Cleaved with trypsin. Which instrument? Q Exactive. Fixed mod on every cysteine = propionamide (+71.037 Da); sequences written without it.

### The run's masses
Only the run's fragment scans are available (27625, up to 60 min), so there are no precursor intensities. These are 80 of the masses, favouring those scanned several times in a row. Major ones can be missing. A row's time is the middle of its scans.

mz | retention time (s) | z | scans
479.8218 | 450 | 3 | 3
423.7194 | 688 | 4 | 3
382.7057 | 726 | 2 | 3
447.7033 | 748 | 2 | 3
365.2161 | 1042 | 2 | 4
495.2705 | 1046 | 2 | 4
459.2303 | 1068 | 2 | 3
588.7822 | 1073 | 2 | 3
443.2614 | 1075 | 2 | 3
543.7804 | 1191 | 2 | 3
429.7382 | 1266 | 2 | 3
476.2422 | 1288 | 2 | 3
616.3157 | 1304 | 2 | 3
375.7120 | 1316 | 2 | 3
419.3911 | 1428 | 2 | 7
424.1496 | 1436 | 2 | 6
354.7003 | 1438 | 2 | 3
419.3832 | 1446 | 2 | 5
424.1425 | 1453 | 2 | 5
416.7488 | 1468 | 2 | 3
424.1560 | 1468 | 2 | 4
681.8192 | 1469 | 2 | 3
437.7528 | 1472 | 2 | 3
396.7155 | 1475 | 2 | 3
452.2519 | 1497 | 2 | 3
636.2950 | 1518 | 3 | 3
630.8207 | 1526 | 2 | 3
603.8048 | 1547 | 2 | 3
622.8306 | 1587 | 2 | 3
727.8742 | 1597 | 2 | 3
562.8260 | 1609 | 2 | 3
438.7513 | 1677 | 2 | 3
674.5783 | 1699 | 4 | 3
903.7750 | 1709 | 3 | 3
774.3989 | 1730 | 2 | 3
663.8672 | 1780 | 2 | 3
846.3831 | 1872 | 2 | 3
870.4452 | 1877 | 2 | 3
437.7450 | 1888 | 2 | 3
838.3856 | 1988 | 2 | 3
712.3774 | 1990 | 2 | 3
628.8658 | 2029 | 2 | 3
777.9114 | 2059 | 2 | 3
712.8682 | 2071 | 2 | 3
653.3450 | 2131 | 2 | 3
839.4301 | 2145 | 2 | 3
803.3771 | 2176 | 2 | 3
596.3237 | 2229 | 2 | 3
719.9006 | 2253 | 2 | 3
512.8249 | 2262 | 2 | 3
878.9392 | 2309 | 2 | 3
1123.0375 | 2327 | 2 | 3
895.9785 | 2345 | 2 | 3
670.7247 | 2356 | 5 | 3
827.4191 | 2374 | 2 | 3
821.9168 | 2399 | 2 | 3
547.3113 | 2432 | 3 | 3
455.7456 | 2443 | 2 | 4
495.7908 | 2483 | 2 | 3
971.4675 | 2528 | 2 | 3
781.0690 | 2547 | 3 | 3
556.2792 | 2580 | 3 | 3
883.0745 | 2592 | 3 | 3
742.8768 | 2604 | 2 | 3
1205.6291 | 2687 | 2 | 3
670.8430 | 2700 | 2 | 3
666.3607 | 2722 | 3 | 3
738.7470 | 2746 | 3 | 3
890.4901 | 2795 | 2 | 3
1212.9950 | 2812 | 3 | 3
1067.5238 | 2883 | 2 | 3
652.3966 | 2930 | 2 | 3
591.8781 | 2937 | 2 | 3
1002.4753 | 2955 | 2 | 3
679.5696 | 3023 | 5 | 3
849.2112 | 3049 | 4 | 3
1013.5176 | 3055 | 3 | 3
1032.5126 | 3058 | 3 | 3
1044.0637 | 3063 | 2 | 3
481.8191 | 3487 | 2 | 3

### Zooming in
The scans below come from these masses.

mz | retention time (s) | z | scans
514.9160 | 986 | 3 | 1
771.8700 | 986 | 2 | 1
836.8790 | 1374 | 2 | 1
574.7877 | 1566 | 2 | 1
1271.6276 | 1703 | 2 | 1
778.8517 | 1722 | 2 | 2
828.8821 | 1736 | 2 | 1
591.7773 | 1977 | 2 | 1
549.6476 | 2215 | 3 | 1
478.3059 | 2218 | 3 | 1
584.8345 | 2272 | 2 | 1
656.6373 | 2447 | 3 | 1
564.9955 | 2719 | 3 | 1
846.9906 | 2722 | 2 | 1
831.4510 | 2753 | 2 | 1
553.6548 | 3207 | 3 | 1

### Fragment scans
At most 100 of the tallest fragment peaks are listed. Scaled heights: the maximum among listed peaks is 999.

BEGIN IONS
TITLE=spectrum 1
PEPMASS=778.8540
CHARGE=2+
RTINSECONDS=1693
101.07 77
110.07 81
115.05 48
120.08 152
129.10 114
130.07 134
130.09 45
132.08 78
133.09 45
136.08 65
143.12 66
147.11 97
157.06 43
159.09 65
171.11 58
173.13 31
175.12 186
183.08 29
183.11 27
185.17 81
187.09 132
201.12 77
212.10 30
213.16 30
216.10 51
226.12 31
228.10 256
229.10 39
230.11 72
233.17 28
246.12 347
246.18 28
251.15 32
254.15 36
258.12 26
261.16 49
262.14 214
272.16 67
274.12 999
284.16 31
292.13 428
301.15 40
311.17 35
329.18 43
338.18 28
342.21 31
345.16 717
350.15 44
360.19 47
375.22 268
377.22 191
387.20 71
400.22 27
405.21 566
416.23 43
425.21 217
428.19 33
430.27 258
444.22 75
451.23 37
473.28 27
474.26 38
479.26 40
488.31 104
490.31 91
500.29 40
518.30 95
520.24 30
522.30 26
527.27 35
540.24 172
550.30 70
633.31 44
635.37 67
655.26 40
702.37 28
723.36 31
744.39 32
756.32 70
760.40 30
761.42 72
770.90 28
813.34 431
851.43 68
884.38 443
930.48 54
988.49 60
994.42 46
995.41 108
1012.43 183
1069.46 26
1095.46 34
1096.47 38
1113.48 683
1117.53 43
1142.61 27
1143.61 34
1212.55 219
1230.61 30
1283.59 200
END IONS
Peptide candidates:
1. SWAVTQAGTDDSYR: 0.99
Peak assignments: 175.12 = y1, 338.18 = y2, 425.21 = y3, 540.24 = y4, 655.26 = y5, 756.32 = y6, 813.34 = y7, 884.38 = y8, 1012.43 = y9, 1113.48 = y10, 1212.55 = y11, 1283.59 = y12, 274.12 = b2, 345.16 = b3, 444.22 = b4, 994.42 = y9-H2O, 995.41 = y9-NH3, 1095.46 = y10-H2O, 527.27 = b5-H2O, 246.12 = a2, 416.23 = a4, 143.12 = int. AV-CO, 171.11 = int. AV, 173.13 = int. VT-CO, 183.11 = int. VT-H2O, 201.12 = int. VT, 212.10 = int. TQ-H2O, 230.11 = int. TQ, 254.15 = int. AVT-H2O, 258.12 = int. WA, 272.16 = int. AVT, 301.15 = int. TQA, 311.17 = int. VTQ-H2O, 329.18 = int. VTQ, 400.22 = int. AVTQ, 101.07 = imm. Q, 136.08 = imm. Y, 159.09 = imm. W, 1096.47 = y10-H2O iso1

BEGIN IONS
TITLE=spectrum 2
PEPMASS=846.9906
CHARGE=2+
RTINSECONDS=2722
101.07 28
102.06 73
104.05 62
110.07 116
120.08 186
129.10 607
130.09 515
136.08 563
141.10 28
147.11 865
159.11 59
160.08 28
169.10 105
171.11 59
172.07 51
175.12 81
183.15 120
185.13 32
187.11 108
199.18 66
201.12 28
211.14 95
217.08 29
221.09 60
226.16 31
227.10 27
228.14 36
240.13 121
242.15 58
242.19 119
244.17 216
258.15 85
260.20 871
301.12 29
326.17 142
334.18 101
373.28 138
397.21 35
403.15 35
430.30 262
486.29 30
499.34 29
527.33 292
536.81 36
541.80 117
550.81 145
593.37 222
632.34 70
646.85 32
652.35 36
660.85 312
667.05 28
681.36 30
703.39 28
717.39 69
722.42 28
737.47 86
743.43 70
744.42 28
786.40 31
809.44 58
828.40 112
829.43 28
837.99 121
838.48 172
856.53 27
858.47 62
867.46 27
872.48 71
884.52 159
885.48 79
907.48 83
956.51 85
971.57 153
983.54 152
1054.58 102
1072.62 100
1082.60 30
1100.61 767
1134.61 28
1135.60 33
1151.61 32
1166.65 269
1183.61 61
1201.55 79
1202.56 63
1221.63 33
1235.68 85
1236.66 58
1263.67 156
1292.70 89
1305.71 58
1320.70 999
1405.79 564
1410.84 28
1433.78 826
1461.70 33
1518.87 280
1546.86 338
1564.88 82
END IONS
Peptide candidates:
1. VSALRPIFSEYGLLK: 0.99
Peak assignments: 147.11 = y1, 260.20 = y2, 373.28 = y3, 430.30 = y4, 593.37 = y5, 722.42 = y6, 809.44 = y7, 956.51 = y8, 1166.65 = y10, 187.11 = b2, 258.15 = b3, 527.33 = b5, 737.47 = b7, 971.57 = b9, 486.29 = b9 2+, 1100.61 = b10, 550.81 = b10 2+, 1263.67 = b11, 632.34 = b11 2+, 1320.70 = b12, 660.85 = b12 2+, 1433.78 = b13, 717.39 = b13 2+, 1546.86 = b14, 129.10 = y1-H2O, 130.09 = y1-NH3, 242.19 = y2-H2O, 1305.71 = y11-NH3, 169.10 = b2-H2O, 240.13 = b3-H2O, 1082.60 = b10-H2O, 541.80 = b10-H2O 2+, 159.11 = a2, 1072.62 = a10, 1235.68 = a11, 1292.70 = a12, 1405.79 = a13, 1518.87 = a14, 837.99 = precursor-H2O 2+, 838.48 = precursor-NH3 2+, 171.11 = int. GL, 183.15 = int. PI-CO, 185.13 = int. AL, 211.14 = int. PI, 217.08 = int. SE, 221.09 = int. YG, 334.18 = int. YGL, 102.06 = imm. E, 120.08 = imm. F, 136.08 = imm. Y

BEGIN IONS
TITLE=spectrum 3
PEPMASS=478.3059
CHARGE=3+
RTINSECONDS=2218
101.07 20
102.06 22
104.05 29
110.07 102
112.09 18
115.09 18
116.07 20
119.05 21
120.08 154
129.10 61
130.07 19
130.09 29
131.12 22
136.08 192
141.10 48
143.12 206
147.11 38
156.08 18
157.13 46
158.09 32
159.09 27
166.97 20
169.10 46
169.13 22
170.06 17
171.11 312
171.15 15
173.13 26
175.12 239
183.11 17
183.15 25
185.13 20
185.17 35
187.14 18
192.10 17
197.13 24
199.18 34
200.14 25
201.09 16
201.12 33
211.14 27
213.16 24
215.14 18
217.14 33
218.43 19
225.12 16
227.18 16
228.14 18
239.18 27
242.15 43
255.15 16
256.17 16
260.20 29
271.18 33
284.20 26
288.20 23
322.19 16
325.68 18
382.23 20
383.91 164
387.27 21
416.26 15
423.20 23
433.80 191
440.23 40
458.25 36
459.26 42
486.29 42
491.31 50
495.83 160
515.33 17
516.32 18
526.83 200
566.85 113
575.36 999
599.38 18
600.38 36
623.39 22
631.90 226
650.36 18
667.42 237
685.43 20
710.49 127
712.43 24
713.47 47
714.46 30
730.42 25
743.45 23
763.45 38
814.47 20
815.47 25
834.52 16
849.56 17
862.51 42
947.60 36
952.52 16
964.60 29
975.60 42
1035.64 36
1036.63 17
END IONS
Peptide candidates:
1. VALPADRPLIVLR: 0.99
Peak assignments: 175.12 = y1, 288.20 = y2, 387.27 = y3, 710.49 = y6, 433.80 = y7 2+, 491.31 = y8 2+, 526.83 = y9 2+, 575.36 = y10 2+, 383.91 = y10 3+, 631.90 = y11 2+, 667.42 = y12 2+, 171.11 = b2, 284.20 = b3, 158.09 = y1-NH3, 271.18 = y2-NH3, 849.56 = y7-NH3, 964.60 = y8-NH3, 1035.64 = y9-NH3, 566.85 = y10-NH3 2+, 623.39 = y11-NH3 2+, 143.12 = a2, 141.10 = int. PA-CO, 157.13 = int. AL-CO, 169.10 = int. PA, 183.15 = int. LP-CO, 185.13 = int. AL, 185.17 = int. IV-CO, 199.18 = int. LI-CO, 211.14 = int. LP, 213.16 = int. IV, 227.18 = int. LI, 440.23 = int. PADR, 112.09 = imm. R-NH3

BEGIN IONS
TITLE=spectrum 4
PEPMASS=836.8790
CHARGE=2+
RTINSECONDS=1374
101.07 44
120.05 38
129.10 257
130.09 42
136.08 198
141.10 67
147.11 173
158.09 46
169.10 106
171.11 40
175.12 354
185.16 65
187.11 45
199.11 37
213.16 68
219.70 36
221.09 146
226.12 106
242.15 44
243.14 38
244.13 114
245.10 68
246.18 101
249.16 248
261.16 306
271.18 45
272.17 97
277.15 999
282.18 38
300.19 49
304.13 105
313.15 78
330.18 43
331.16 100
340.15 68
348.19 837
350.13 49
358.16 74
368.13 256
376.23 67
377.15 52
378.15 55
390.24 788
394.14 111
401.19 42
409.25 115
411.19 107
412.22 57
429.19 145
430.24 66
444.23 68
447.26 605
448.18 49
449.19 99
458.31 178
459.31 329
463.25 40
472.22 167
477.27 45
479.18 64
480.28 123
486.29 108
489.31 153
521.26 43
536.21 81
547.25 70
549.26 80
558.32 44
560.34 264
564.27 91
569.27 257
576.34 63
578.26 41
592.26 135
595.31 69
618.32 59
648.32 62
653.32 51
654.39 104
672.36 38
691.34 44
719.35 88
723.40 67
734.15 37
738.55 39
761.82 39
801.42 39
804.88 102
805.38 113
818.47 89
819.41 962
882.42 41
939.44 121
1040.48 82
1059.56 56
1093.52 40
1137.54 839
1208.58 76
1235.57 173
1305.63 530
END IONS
Peptide candidates:
1. YGM[Oxidation]PAPTGYACTTPR: 0.99
Peak assignments: 175.12 = y1, 272.17 = y2, 648.32 = y5, 719.35 = y6, 882.42 = y7, 939.44 = y8, 1040.48 = y9, 1137.54 = y10, 569.27 = y10 2+, 1208.58 = y11, 1305.63 = y12, 653.32 = y12 2+, 221.09 = b2, 368.13 = b3, 536.21 = b5, 158.09 = y1-NH3, 304.13 = b3-CH4SO, 472.22 = b5-CH4SO, 804.88 = precursor-CH4SO 2+, 377.15 = int. CTT, 448.18 = int. ACTT, 136.08 = imm. Y, 805.38 = precursor-CH4SO 2+ iso1

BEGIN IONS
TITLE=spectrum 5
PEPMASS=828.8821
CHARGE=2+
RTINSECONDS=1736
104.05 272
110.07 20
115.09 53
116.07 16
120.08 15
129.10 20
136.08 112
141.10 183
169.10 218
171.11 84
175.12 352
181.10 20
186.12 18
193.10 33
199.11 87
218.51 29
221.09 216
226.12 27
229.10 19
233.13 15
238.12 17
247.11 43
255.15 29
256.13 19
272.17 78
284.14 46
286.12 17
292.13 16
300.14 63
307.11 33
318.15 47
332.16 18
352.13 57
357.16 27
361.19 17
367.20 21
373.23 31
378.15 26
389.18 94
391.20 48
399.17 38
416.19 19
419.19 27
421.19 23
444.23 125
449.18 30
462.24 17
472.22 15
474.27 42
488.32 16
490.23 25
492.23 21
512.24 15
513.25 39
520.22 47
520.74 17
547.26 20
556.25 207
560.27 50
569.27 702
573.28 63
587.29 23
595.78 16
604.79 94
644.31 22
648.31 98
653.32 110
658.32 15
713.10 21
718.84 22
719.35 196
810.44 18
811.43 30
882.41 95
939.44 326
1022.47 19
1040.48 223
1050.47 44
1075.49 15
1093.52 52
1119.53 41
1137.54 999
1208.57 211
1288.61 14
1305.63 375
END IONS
Against scan 4, this peptide measures about 15.99 Da lighter. The peaks in common include that scan's y7, y8, y9, y10, y10 2+, y11, y12 and y12 2+. Moved by the same mass: scan 4's b3 to 352.13, b5 to 520.22.
Peptide candidates:
1. YGMPAPTGYACTTPR: 0.99
Peak assignments: 175.12 = y1, 272.17 = y2, 474.27 = y4, 648.31 = y5, 719.35 = y6, 882.41 = y7, 939.44 = y8, 1040.48 = y9, 520.74 = y9 2+, 1137.54 = y10, 569.27 = y10 2+, 1208.57 = y11, 604.79 = y11 2+, 1305.63 = y12, 653.32 = y12 2+, 718.84 = y13 2+, 221.09 = b2, 352.13 = b3, 449.18 = b4, 520.22 = b5, 255.15 = y2-NH3, 1022.47 = y9-H2O, 1119.53 = y10-H2O, 560.27 = y10-H2O 2+, 595.78 = y11-H2O 2+, 1288.61 = y12-NH3, 644.31 = y12-H2O 2+, 193.10 = a2, 421.19 = a4, 492.23 = a5, 141.10 = int. PA-CO, 169.10 = int. PA, 171.11 = int. PT-CO, 181.10 = int. PT-H2O, 199.11 = int. PT, 229.10 = int. MP, 238.12 = int. PTG-H2O, 256.13 = int. PTG, 286.12 = int. GMP, 292.13 = int. GYA, 300.14 = int. MPA, 357.16 = int. GMPA, 367.20 = int. PAPT, 419.19 = int. PTGY, 490.23 = int. PTGYA, 587.29 = int. PAPTGY, 104.05 = imm. M, 136.08 = imm. Y

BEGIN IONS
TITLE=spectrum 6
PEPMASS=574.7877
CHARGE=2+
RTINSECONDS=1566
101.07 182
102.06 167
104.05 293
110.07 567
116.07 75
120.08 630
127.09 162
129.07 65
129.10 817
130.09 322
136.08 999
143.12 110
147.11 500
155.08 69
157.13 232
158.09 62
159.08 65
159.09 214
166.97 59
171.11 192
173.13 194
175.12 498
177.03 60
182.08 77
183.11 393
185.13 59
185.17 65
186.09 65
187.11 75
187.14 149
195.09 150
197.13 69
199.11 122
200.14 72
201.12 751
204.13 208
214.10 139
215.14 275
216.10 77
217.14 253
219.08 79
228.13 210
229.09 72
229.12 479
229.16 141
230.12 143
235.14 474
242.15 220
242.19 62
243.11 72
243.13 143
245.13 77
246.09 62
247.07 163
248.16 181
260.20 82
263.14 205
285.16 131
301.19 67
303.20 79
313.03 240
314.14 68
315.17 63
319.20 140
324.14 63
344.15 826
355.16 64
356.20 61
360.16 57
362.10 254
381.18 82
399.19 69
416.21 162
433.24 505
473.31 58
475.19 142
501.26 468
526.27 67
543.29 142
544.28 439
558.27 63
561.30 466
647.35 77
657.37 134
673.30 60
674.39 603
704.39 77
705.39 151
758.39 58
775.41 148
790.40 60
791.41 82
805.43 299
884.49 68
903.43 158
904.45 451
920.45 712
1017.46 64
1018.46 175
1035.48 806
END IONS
Peptide candidates:
1. IDDMLQNATK: 0.99
Peak assignments: 147.11 = y1, 248.16 = y2, 319.20 = y3, 433.24 = y4, 561.30 = y5, 674.39 = y6, 805.43 = y7, 920.45 = y8, 1035.48 = y9, 229.12 = b2, 344.15 = b3, 475.19 = b4, 129.10 = y1-H2O, 130.09 = y1-NH3, 301.19 = y3-H2O, 416.21 = y4-NH3, 543.29 = y5-H2O, 544.28 = y5-NH3, 903.43 = y8-NH3, 1017.46 = y9-H2O, 1018.46 = y9-NH3, 201.12 = a2, 314.14 = int. QNA, 356.20 = int. LQN, 360.16 = int. DML, 362.10 = int. DDM, 101.07 = imm. Q, 104.05 = imm. M

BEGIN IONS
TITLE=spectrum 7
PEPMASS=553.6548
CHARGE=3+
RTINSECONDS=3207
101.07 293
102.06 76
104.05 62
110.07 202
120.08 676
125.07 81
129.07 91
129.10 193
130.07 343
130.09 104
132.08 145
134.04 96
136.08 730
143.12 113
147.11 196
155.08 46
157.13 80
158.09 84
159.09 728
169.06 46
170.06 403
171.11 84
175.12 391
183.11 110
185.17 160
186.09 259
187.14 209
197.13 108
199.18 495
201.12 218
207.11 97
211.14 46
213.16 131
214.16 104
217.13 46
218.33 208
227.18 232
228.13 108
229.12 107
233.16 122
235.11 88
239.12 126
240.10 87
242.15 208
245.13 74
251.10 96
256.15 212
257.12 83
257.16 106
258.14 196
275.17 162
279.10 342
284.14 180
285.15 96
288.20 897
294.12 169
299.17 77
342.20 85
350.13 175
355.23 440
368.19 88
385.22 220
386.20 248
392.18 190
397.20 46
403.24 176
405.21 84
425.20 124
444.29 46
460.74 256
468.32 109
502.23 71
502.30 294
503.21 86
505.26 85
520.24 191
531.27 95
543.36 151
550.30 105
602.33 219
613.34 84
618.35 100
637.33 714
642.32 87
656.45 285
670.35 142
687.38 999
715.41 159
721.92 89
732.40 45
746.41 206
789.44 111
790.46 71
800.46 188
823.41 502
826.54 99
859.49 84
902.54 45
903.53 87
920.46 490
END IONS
Peptide candidates:
1. LIQLYDLLGQVQQK: 0.99
Peak assignments: 147.11 = y1, 275.17 = y2, 502.30 = y4, 687.38 = y6, 800.46 = y7, 227.18 = b2, 355.23 = b3, 468.32 = b4, 746.41 = b6, 859.49 = b7, 129.10 = y1-H2O, 130.09 = y1-NH3, 257.16 = y2-H2O, 258.14 = y2-NH3, 385.22 = y3-H2O, 386.20 = y3-NH3, 613.34 = y5-NH3, 670.35 = y6-NH3, 199.18 = a2, 285.15 = int. GQV, 299.17 = int. LGQ, 342.20 = int. DLL, 392.18 = int. LYD, 405.21 = int. QLY, 505.26 = int. LYDL, 520.24 = int. QLYD, 101.07 = imm. Q, 136.08 = imm. Y
Likely interfering peptide: WPWSFDLR/2 at m/z 553.78, with 175.12 = y1, 284.14 = b2, 288.20 = y2, 550.30 = y4, 637.33 = y5, 823.41 = y6, 920.46 = y7

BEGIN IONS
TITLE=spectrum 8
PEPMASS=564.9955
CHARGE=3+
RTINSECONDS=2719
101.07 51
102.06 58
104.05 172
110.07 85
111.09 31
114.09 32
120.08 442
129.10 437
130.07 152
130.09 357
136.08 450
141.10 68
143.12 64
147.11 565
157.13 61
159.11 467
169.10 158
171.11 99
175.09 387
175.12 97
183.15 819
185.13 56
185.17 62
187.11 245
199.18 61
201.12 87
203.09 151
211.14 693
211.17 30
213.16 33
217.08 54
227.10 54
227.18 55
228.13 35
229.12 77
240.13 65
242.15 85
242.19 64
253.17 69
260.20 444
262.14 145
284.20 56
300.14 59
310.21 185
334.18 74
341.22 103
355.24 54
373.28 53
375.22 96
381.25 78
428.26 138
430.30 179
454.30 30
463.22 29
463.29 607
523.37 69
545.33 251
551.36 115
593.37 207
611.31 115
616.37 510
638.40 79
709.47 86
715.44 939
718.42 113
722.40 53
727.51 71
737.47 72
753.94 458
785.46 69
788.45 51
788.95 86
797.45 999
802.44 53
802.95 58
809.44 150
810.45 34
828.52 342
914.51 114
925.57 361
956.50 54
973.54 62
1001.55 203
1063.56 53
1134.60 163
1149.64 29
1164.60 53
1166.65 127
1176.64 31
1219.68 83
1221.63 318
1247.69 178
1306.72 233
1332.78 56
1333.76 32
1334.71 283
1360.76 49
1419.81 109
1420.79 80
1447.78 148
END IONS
Same neutral mass as scan 2, at another charge and at about the same time. Shared peaks include scan 2's y1, y2, y3, y4, y5, y6, y7 and y10.
Peptide candidates:
1. VSALRPIFSEYGLLK: 0.99
Peak assignments: 147.11 = y1, 260.20 = y2, 373.28 = y3, 430.30 = y4, 593.37 = y5, 722.40 = y6, 809.44 = y7, 1166.65 = y10, 718.42 = y12 2+, 753.94 = y13 2+, 797.45 = y14 2+, 187.11 = b2, 737.47 = b7, 129.10 = y1-H2O, 130.09 = y1-NH3, 242.19 = y2-H2O, 788.45 = y14-H2O 2+, 788.95 = y14-NH3 2+, 169.10 = b2-H2O, 240.13 = b3-H2O, 159.11 = a2, 709.47 = a7, 284.20 = int. GLL, 334.18 = int. YGL, 428.26 = int. SALR, 463.22 = int. EYGL, 102.06 = imm. E, 120.08 = imm. F, 136.08 = imm. Y
Likely interfering peptide: MAPLVAGLLDK/2 at m/z 564.33, with 203.09 = b2, 262.14 = y2, 300.14 = b3, 375.22 = y3, 545.33 = y5, 616.37 = y6, 715.44 = y7, 828.52 = y8, 925.57 = y9

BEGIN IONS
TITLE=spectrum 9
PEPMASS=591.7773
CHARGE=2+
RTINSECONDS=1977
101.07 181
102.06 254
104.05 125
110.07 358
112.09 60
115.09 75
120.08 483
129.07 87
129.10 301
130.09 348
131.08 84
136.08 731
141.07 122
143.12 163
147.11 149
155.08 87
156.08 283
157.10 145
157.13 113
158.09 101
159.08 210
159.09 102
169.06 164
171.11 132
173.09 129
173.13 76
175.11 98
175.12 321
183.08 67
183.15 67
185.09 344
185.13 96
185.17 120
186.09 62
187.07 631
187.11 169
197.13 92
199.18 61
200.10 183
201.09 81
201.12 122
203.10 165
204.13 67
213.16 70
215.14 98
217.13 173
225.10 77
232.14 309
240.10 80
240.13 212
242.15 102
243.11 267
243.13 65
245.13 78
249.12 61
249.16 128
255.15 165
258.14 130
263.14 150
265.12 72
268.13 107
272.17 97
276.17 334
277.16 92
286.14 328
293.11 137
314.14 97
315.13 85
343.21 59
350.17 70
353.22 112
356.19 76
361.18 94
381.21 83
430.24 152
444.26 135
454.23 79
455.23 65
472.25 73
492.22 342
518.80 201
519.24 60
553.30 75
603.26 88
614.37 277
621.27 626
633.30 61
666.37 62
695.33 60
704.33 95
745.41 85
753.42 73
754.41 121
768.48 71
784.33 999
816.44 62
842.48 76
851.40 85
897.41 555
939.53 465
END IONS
Peptide candidates:
1. EGVLYEMEGR: 0.99
Peak assignments: 175.12 = y1, 232.14 = y2, 361.18 = y3, 492.22 = y4, 621.27 = y5, 784.33 = y6, 897.41 = y7, 187.07 = b2, 286.14 = b3, 158.09 = y1-NH3, 603.26 = y5-H2O, 169.06 = b2-H2O, 268.13 = b3-H2O, 381.21 = b4-H2O, 102.06 = a1, 159.08 = a2, 258.14 = a3, 104.05 = imm. M, 112.09 = imm. R-NH3, 136.08 = imm. Y

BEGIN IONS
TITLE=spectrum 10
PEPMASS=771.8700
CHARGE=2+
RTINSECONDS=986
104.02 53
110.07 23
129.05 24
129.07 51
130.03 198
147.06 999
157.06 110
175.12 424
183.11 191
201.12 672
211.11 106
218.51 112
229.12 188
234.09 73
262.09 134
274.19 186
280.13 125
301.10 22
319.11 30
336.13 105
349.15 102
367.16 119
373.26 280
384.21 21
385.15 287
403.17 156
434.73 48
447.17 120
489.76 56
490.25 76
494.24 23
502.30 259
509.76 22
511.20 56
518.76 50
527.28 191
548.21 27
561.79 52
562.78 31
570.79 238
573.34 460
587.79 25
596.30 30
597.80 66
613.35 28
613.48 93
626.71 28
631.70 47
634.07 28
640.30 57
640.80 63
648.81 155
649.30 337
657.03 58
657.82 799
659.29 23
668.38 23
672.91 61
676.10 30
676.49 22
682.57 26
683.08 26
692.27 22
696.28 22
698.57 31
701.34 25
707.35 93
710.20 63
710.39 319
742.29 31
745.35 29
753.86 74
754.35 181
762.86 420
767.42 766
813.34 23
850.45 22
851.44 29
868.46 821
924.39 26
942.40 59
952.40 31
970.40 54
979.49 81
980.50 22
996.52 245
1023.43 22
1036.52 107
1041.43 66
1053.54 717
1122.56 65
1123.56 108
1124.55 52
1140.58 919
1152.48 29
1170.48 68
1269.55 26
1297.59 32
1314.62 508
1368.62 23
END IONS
Peptide candidates:
1. EVCSGQTGHAEVVR: 0.99
Peak assignments: 175.12 = y1, 274.19 = y2, 373.26 = y3, 502.30 = y4, 573.34 = y5, 710.39 = y6, 767.42 = y7, 384.21 = y7 2+, 868.46 = y8, 434.73 = y8 2+, 996.52 = y9, 1053.54 = y10, 527.28 = y10 2+, 1140.58 = y11, 570.79 = y11 2+, 1314.62 = y12, 657.82 = y12 2+, 707.35 = y13 2+, 229.12 = b2, 403.17 = b3, 970.40 = b9, 1041.43 = b10, 1170.48 = b11, 1269.55 = b12, 1368.62 = b13, 850.45 = y8-H2O, 851.44 = y8-NH3, 979.49 = y9-NH3, 489.76 = y9-H2O 2+, 490.25 = y9-NH3 2+, 1036.52 = y10-NH3, 518.76 = y10-NH3 2+, 1122.56 = y11-H2O, 561.79 = y11-H2O 2+, 1297.59 = y12-NH3, 648.81 = y12-H2O 2+, 649.30 = y12-NH3 2+, 211.11 = b2-H2O, 385.15 = b3-H2O, 952.40 = b9-H2O, 1023.43 = b10-H2O, 1152.48 = b11-H2O, 201.12 = a2, 762.86 = precursor-H2O 2+, 234.09 = int. CS-CO, 262.09 = int. CS, 301.10 = int. CSG-H2O, 319.11 = int. CSG, 447.17 = int. CSGQ, 110.07 = imm. H

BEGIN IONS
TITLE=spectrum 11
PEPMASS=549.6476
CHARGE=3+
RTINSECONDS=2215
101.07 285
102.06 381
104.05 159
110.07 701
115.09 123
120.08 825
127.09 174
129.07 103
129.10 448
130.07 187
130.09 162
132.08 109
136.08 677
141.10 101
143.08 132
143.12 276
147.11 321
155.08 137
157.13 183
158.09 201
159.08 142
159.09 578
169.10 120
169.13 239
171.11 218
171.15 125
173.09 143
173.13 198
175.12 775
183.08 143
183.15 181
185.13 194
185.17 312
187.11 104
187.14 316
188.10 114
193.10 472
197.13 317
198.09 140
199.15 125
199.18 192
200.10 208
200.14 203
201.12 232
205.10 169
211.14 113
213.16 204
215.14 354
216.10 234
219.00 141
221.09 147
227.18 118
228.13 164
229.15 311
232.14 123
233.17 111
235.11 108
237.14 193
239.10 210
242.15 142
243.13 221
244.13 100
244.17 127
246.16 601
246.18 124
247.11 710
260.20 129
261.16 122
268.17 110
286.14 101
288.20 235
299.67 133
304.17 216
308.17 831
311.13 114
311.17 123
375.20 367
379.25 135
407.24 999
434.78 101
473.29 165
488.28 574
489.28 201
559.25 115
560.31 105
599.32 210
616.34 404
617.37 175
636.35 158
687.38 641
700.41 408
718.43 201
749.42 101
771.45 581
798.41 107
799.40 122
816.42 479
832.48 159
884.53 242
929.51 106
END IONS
Peptide candidates:
1. AVHVPLTLEAQLEAR: 0.99
Peak assignments: 175.12 = y1, 246.16 = y2, 375.20 = y3, 188.10 = y3 2+, 488.28 = y4, 616.34 = y5, 687.38 = y6, 816.42 = y7, 929.51 = y8, 171.11 = b2, 308.17 = b3, 407.24 = b4, 718.43 = b7, 158.09 = y1-NH3, 599.32 = y5-NH3, 299.67 = y5-H2O 2+, 798.41 = y7-H2O, 799.40 = y7-NH3, 700.41 = b7-H2O, 143.12 = a2, 379.25 = a4, 101.07 = imm. Q, 102.06 = imm. E, 110.07 = imm. H

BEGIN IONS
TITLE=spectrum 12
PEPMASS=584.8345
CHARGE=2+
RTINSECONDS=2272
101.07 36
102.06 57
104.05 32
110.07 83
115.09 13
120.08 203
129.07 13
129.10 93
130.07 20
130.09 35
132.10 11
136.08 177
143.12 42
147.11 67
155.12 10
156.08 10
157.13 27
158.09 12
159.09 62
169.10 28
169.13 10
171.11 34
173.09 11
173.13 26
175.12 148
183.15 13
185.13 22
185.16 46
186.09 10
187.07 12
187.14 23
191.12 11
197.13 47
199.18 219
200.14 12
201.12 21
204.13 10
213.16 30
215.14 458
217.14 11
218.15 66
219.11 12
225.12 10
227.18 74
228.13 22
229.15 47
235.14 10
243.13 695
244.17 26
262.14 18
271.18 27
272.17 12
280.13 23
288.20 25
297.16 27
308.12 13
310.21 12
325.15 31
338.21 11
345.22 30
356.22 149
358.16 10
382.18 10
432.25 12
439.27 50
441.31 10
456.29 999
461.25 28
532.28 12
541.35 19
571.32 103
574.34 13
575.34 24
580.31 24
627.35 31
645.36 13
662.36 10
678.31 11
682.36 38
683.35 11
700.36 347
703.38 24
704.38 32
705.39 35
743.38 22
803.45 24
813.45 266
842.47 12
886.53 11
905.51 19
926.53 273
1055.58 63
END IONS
Peptide candidates:
1. LELIEDPALR: 0.99
Peak assignments: 175.12 = y1, 288.20 = y2, 456.29 = y4, 571.32 = y5, 700.36 = y6, 813.45 = y7, 926.53 = y8, 1055.58 = y9, 243.13 = b2, 356.22 = b3, 158.09 = y1-NH3, 271.18 = y2-NH3, 439.27 = y4-NH3, 682.36 = y6-H2O, 225.12 = b2-H2O, 338.21 = b3-H2O, 215.14 = a2, 157.13 = int. AL-CO, 169.10 = int. PA, 185.13 = int. AL, 199.18 = int. LI-CO, 227.18 = int. LI, 358.16 = int. IED, 102.06 = imm. E

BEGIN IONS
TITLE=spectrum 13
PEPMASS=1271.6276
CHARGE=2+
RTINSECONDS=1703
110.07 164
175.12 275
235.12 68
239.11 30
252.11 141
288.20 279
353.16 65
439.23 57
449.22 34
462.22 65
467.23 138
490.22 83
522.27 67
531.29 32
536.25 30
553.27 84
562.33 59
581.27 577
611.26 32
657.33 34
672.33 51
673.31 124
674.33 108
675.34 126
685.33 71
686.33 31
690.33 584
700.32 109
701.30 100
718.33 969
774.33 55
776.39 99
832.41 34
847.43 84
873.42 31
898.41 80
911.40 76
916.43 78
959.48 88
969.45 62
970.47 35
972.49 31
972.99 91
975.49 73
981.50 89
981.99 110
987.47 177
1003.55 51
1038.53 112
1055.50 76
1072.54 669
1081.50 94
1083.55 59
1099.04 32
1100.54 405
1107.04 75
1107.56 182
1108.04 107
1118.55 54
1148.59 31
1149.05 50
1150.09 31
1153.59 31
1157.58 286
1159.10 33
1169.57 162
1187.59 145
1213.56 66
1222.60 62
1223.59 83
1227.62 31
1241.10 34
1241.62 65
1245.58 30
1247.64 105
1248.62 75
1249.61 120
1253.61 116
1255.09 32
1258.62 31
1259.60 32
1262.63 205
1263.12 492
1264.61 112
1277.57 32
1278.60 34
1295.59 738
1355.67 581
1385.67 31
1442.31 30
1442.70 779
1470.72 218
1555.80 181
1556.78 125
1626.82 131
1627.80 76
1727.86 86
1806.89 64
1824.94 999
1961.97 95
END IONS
Peptide candidates:
1. VETHNHPTAISPWPGAATGSGGEIR: 0.99
Peak assignments: 175.12 = y1, 288.20 = y2, 531.29 = y5, 675.34 = y7, 776.39 = y8, 847.43 = y9, 975.49 = y11, 1072.54 = y12, 1258.62 = y13, 1355.67 = y14, 1442.70 = y15, 1555.80 = y16, 1626.82 = y17, 1727.86 = y18, 1824.94 = y19, 1961.97 = y20, 981.50 = y20 2+, 1038.53 = y21 2+, 1107.04 = y22 2+, 1157.58 = y23 2+, 467.23 = b4, 581.27 = b5, 718.33 = b6, 916.43 = b8, 987.47 = b9, 1100.54 = b10, 1187.59 = b11, 1470.72 = b13, 657.33 = y7-H2O, 1055.50 = y12-NH3, 1806.89 = y19-H2O, 972.49 = y20-H2O 2+, 972.99 = y20-NH3 2+, 1148.59 = y23-H2O 2+, 1149.05 = y23-NH3 2+, 1213.56 = y24-NH3 2+, 449.22 = b4-H2O, 700.32 = b6-H2O, 701.30 = b6-NH3, 898.41 = b8-H2O, 969.45 = b9-H2O, 1169.57 = b11-H2O, 439.23 = a4, 553.27 = a5, 690.33 = a6, 959.48 = a9, 1262.63 = precursor-H2O 2+, 1263.12 = precursor-NH3 2+, 235.12 = int. HP, 239.11 = int. TH, 252.11 = int. HN, 353.16 = int. THN, 490.22 = int. THNH, 110.07 = imm. H

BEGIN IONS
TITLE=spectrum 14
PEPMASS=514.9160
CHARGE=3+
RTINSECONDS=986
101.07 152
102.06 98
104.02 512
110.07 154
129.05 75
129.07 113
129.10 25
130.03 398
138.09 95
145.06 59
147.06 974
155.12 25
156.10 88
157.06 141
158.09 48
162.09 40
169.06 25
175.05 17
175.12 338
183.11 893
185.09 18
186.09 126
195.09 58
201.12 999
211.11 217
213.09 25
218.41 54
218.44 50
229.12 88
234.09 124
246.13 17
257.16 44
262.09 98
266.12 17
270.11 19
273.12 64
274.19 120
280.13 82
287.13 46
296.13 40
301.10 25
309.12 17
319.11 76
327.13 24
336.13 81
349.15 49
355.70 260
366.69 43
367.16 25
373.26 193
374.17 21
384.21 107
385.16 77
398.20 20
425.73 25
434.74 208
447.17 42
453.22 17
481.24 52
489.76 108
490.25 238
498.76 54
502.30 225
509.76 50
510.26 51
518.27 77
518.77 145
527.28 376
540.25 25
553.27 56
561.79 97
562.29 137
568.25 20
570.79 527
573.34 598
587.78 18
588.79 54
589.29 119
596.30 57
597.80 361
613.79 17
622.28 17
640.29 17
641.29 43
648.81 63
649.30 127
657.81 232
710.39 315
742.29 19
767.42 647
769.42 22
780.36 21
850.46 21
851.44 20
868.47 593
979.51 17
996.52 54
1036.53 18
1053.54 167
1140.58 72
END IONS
The same neutral mass as scan 10, in a different charge state and at about the same time. Recurring here: scan 10's y8, y8 2+, y9, y10, y10 2+, y11, y11 2+ and y12 2+.
Peptide candidates:
1. EVCSGQTGHAEVVR: 0.99
Peak assignments: 175.12 = y1, 274.19 = y2, 373.26 = y3, 502.30 = y4, 573.34 = y5, 710.39 = y6, 355.70 = y6 2+, 767.42 = y7, 384.21 = y7 2+, 868.47 = y8, 434.74 = y8 2+, 996.52 = y9, 498.76 = y9 2+, 1053.54 = y10, 527.28 = y10 2+, 1140.58 = y11, 570.79 = y11 2+, 657.81 = y12 2+, 229.12 = b2, 158.09 = y1-NH3, 257.16 = y2-NH3, 850.46 = y8-H2O, 851.44 = y8-NH3, 425.73 = y8-H2O 2+, 979.51 = y9-NH3, 489.76 = y9-H2O 2+, 490.25 = y9-NH3 2+, 518.27 = y10-H2O 2+, 561.79 = y11-H2O 2+, 648.81 = y12-H2O 2+, 649.30 = y12-NH3 2+, 211.11 = b2-H2O, 385.16 = b3-H2O, 102.06 = a1, 201.12 = a2, 145.06 = int. SG, 186.09 = int. GQ, 195.09 = int. GH, 234.09 = int. CS-CO, 262.09 = int. CS, 266.12 = int. GHA, 273.12 = int. SGQ, 287.13 = int. GQT, 296.13 = int. TGH, 301.10 = int. CSG-H2O, 319.11 = int. CSG, 374.17 = int. SGQT, 447.17 = int. CSGQ, 101.07 = imm. Q, 110.07 = imm. H

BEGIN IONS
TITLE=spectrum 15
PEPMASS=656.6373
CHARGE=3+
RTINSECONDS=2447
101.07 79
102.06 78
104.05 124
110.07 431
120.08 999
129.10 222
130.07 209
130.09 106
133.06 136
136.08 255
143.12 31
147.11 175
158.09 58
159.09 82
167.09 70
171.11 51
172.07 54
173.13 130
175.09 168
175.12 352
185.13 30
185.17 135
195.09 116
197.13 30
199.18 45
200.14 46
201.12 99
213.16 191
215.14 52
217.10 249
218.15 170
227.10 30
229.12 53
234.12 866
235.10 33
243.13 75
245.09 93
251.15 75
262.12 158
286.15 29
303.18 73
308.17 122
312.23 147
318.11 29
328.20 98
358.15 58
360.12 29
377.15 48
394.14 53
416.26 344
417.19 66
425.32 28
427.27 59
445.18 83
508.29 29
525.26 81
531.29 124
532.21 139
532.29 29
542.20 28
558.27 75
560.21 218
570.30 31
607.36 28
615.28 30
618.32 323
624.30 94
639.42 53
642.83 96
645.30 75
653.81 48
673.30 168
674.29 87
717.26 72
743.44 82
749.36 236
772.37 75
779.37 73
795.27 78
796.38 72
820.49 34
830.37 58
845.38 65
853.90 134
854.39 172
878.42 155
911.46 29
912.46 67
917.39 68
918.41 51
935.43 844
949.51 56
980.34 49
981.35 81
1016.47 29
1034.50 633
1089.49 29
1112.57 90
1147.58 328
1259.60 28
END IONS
Peptide candidates:
1. NFDSYGHLVGEMSDLQR: 0.99
Peak assignments: 175.12 = y1, 303.18 = y2, 416.26 = y3, 531.29 = y4, 618.32 = y5, 749.36 = y6, 935.43 = y8, 1034.50 = y9, 1147.58 = y10, 642.83 = y11 2+, 796.38 = y14 2+, 853.90 = y15 2+, 262.12 = b2, 377.15 = b3, 158.09 = y1-NH3, 286.15 = y2-NH3, 845.38 = y15-NH3 2+, 245.09 = b2-NH3, 360.12 = b3-NH3, 917.39 = b8-NH3, 234.12 = a2, 167.09 = int. GH-CO, 185.17 = int. LV-CO, 195.09 = int. GH, 201.12 = int. DL-CO, 213.16 = int. LV, 229.12 = int. DL, 251.15 = int. HL, 308.17 = int. GHL, 318.11 = int. GEM, 358.15 = int. YGH, 445.18 = int. SYGH, 101.07 = imm. Q, 102.06 = imm. E, 104.05 = imm. M, 110.07 = imm. H, 120.08 = imm. F, 136.08 = imm. Y, 854.39 = y15 2+ iso1

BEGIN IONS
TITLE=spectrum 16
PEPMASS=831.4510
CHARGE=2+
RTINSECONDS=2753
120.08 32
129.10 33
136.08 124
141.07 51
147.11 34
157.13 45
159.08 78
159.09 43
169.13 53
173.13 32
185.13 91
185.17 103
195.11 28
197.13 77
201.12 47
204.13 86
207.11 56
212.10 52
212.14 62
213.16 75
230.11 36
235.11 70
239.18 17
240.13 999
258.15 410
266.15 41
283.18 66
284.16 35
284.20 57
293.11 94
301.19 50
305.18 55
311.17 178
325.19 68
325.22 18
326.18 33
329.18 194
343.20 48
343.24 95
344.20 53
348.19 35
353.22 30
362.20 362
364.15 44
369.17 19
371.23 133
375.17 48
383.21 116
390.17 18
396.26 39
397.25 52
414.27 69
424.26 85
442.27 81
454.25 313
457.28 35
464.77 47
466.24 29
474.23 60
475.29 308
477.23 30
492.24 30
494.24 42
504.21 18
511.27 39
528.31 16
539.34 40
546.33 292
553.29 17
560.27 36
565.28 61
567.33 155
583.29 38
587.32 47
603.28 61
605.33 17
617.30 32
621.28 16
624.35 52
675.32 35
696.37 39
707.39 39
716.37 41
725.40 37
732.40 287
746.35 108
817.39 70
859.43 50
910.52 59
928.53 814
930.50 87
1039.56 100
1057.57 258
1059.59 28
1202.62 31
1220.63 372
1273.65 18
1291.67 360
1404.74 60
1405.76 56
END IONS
Peptide candidates:
1. GTVIAYEPVWAIGTGK: 0.99
Peak assignments: 147.11 = y1, 204.13 = y2, 305.18 = y3, 362.20 = y4, 475.29 = y5, 546.33 = y6, 732.40 = y7, 928.53 = y9, 464.77 = y9 2+, 1057.57 = y10, 1220.63 = y11, 1291.67 = y12, 159.08 = b2, 258.15 = b3, 371.23 = b4, 442.27 = b5, 605.33 = b6, 129.10 = y1-H2O, 457.28 = y5-H2O, 528.31 = y6-H2O, 910.52 = y9-H2O, 1039.56 = y10-H2O, 1202.62 = y11-H2O, 1273.65 = y12-H2O, 141.07 = b2-H2O, 240.13 = b3-H2O, 353.22 = b4-H2O, 424.26 = b5-H2O, 587.32 = b6-H2O, 343.24 = a4, 414.27 = a5, 157.13 = int. IA-CO, 169.13 = int. PV-CO, 173.13 = int. TV-CO, 185.13 = int. IA, 185.17 = int. VI-CO, 197.13 = int. PV, 201.12 = int. TV, 207.11 = int. AY-CO, 213.16 = int. VI, 235.11 = int. AY, 284.20 = int. VIA, 293.11 = int. YE, 329.18 = int. IGTG, 343.20 = int. AIGT, 348.19 = int. IAY, 364.15 = int. AYE, 383.21 = int. PVW, 390.17 = int. YEP, 454.25 = int. PVWA, 477.23 = int. IAYE, 567.33 = int. PVWAI, 624.35 = int. PVWAIG, 136.08 = imm. Y, 159.09 = imm. W

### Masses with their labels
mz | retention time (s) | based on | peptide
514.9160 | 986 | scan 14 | EVCSGQTGHAEVVR
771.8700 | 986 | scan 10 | EVCSGQTGHAEVVR
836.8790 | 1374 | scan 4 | YGM[Oxidation]PAPTGYACTTPR
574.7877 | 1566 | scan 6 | IDDMLQNATK
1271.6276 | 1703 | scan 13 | VETHNHPTAISPWPGAATGSGGEIR
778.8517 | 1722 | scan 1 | SWAVTQAGTDDSYR
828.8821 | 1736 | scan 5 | YGMPAPTGYACTTPR
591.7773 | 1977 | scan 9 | EGVLYEMEGR
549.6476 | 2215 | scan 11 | AVHVPLTLEAQLEAR
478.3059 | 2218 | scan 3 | VALPADRPLIVLR
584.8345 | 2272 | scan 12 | LELIEDPALR
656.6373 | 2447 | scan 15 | NFDSYGHLVGEMSDLQR
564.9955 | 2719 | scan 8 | VSALRPIFSEYGLLK
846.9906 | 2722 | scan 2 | VSALRPIFSEYGLLK
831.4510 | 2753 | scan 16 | GTVIAYEPVWAIGTGK
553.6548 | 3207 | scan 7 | LIQLYDLLGQVQQK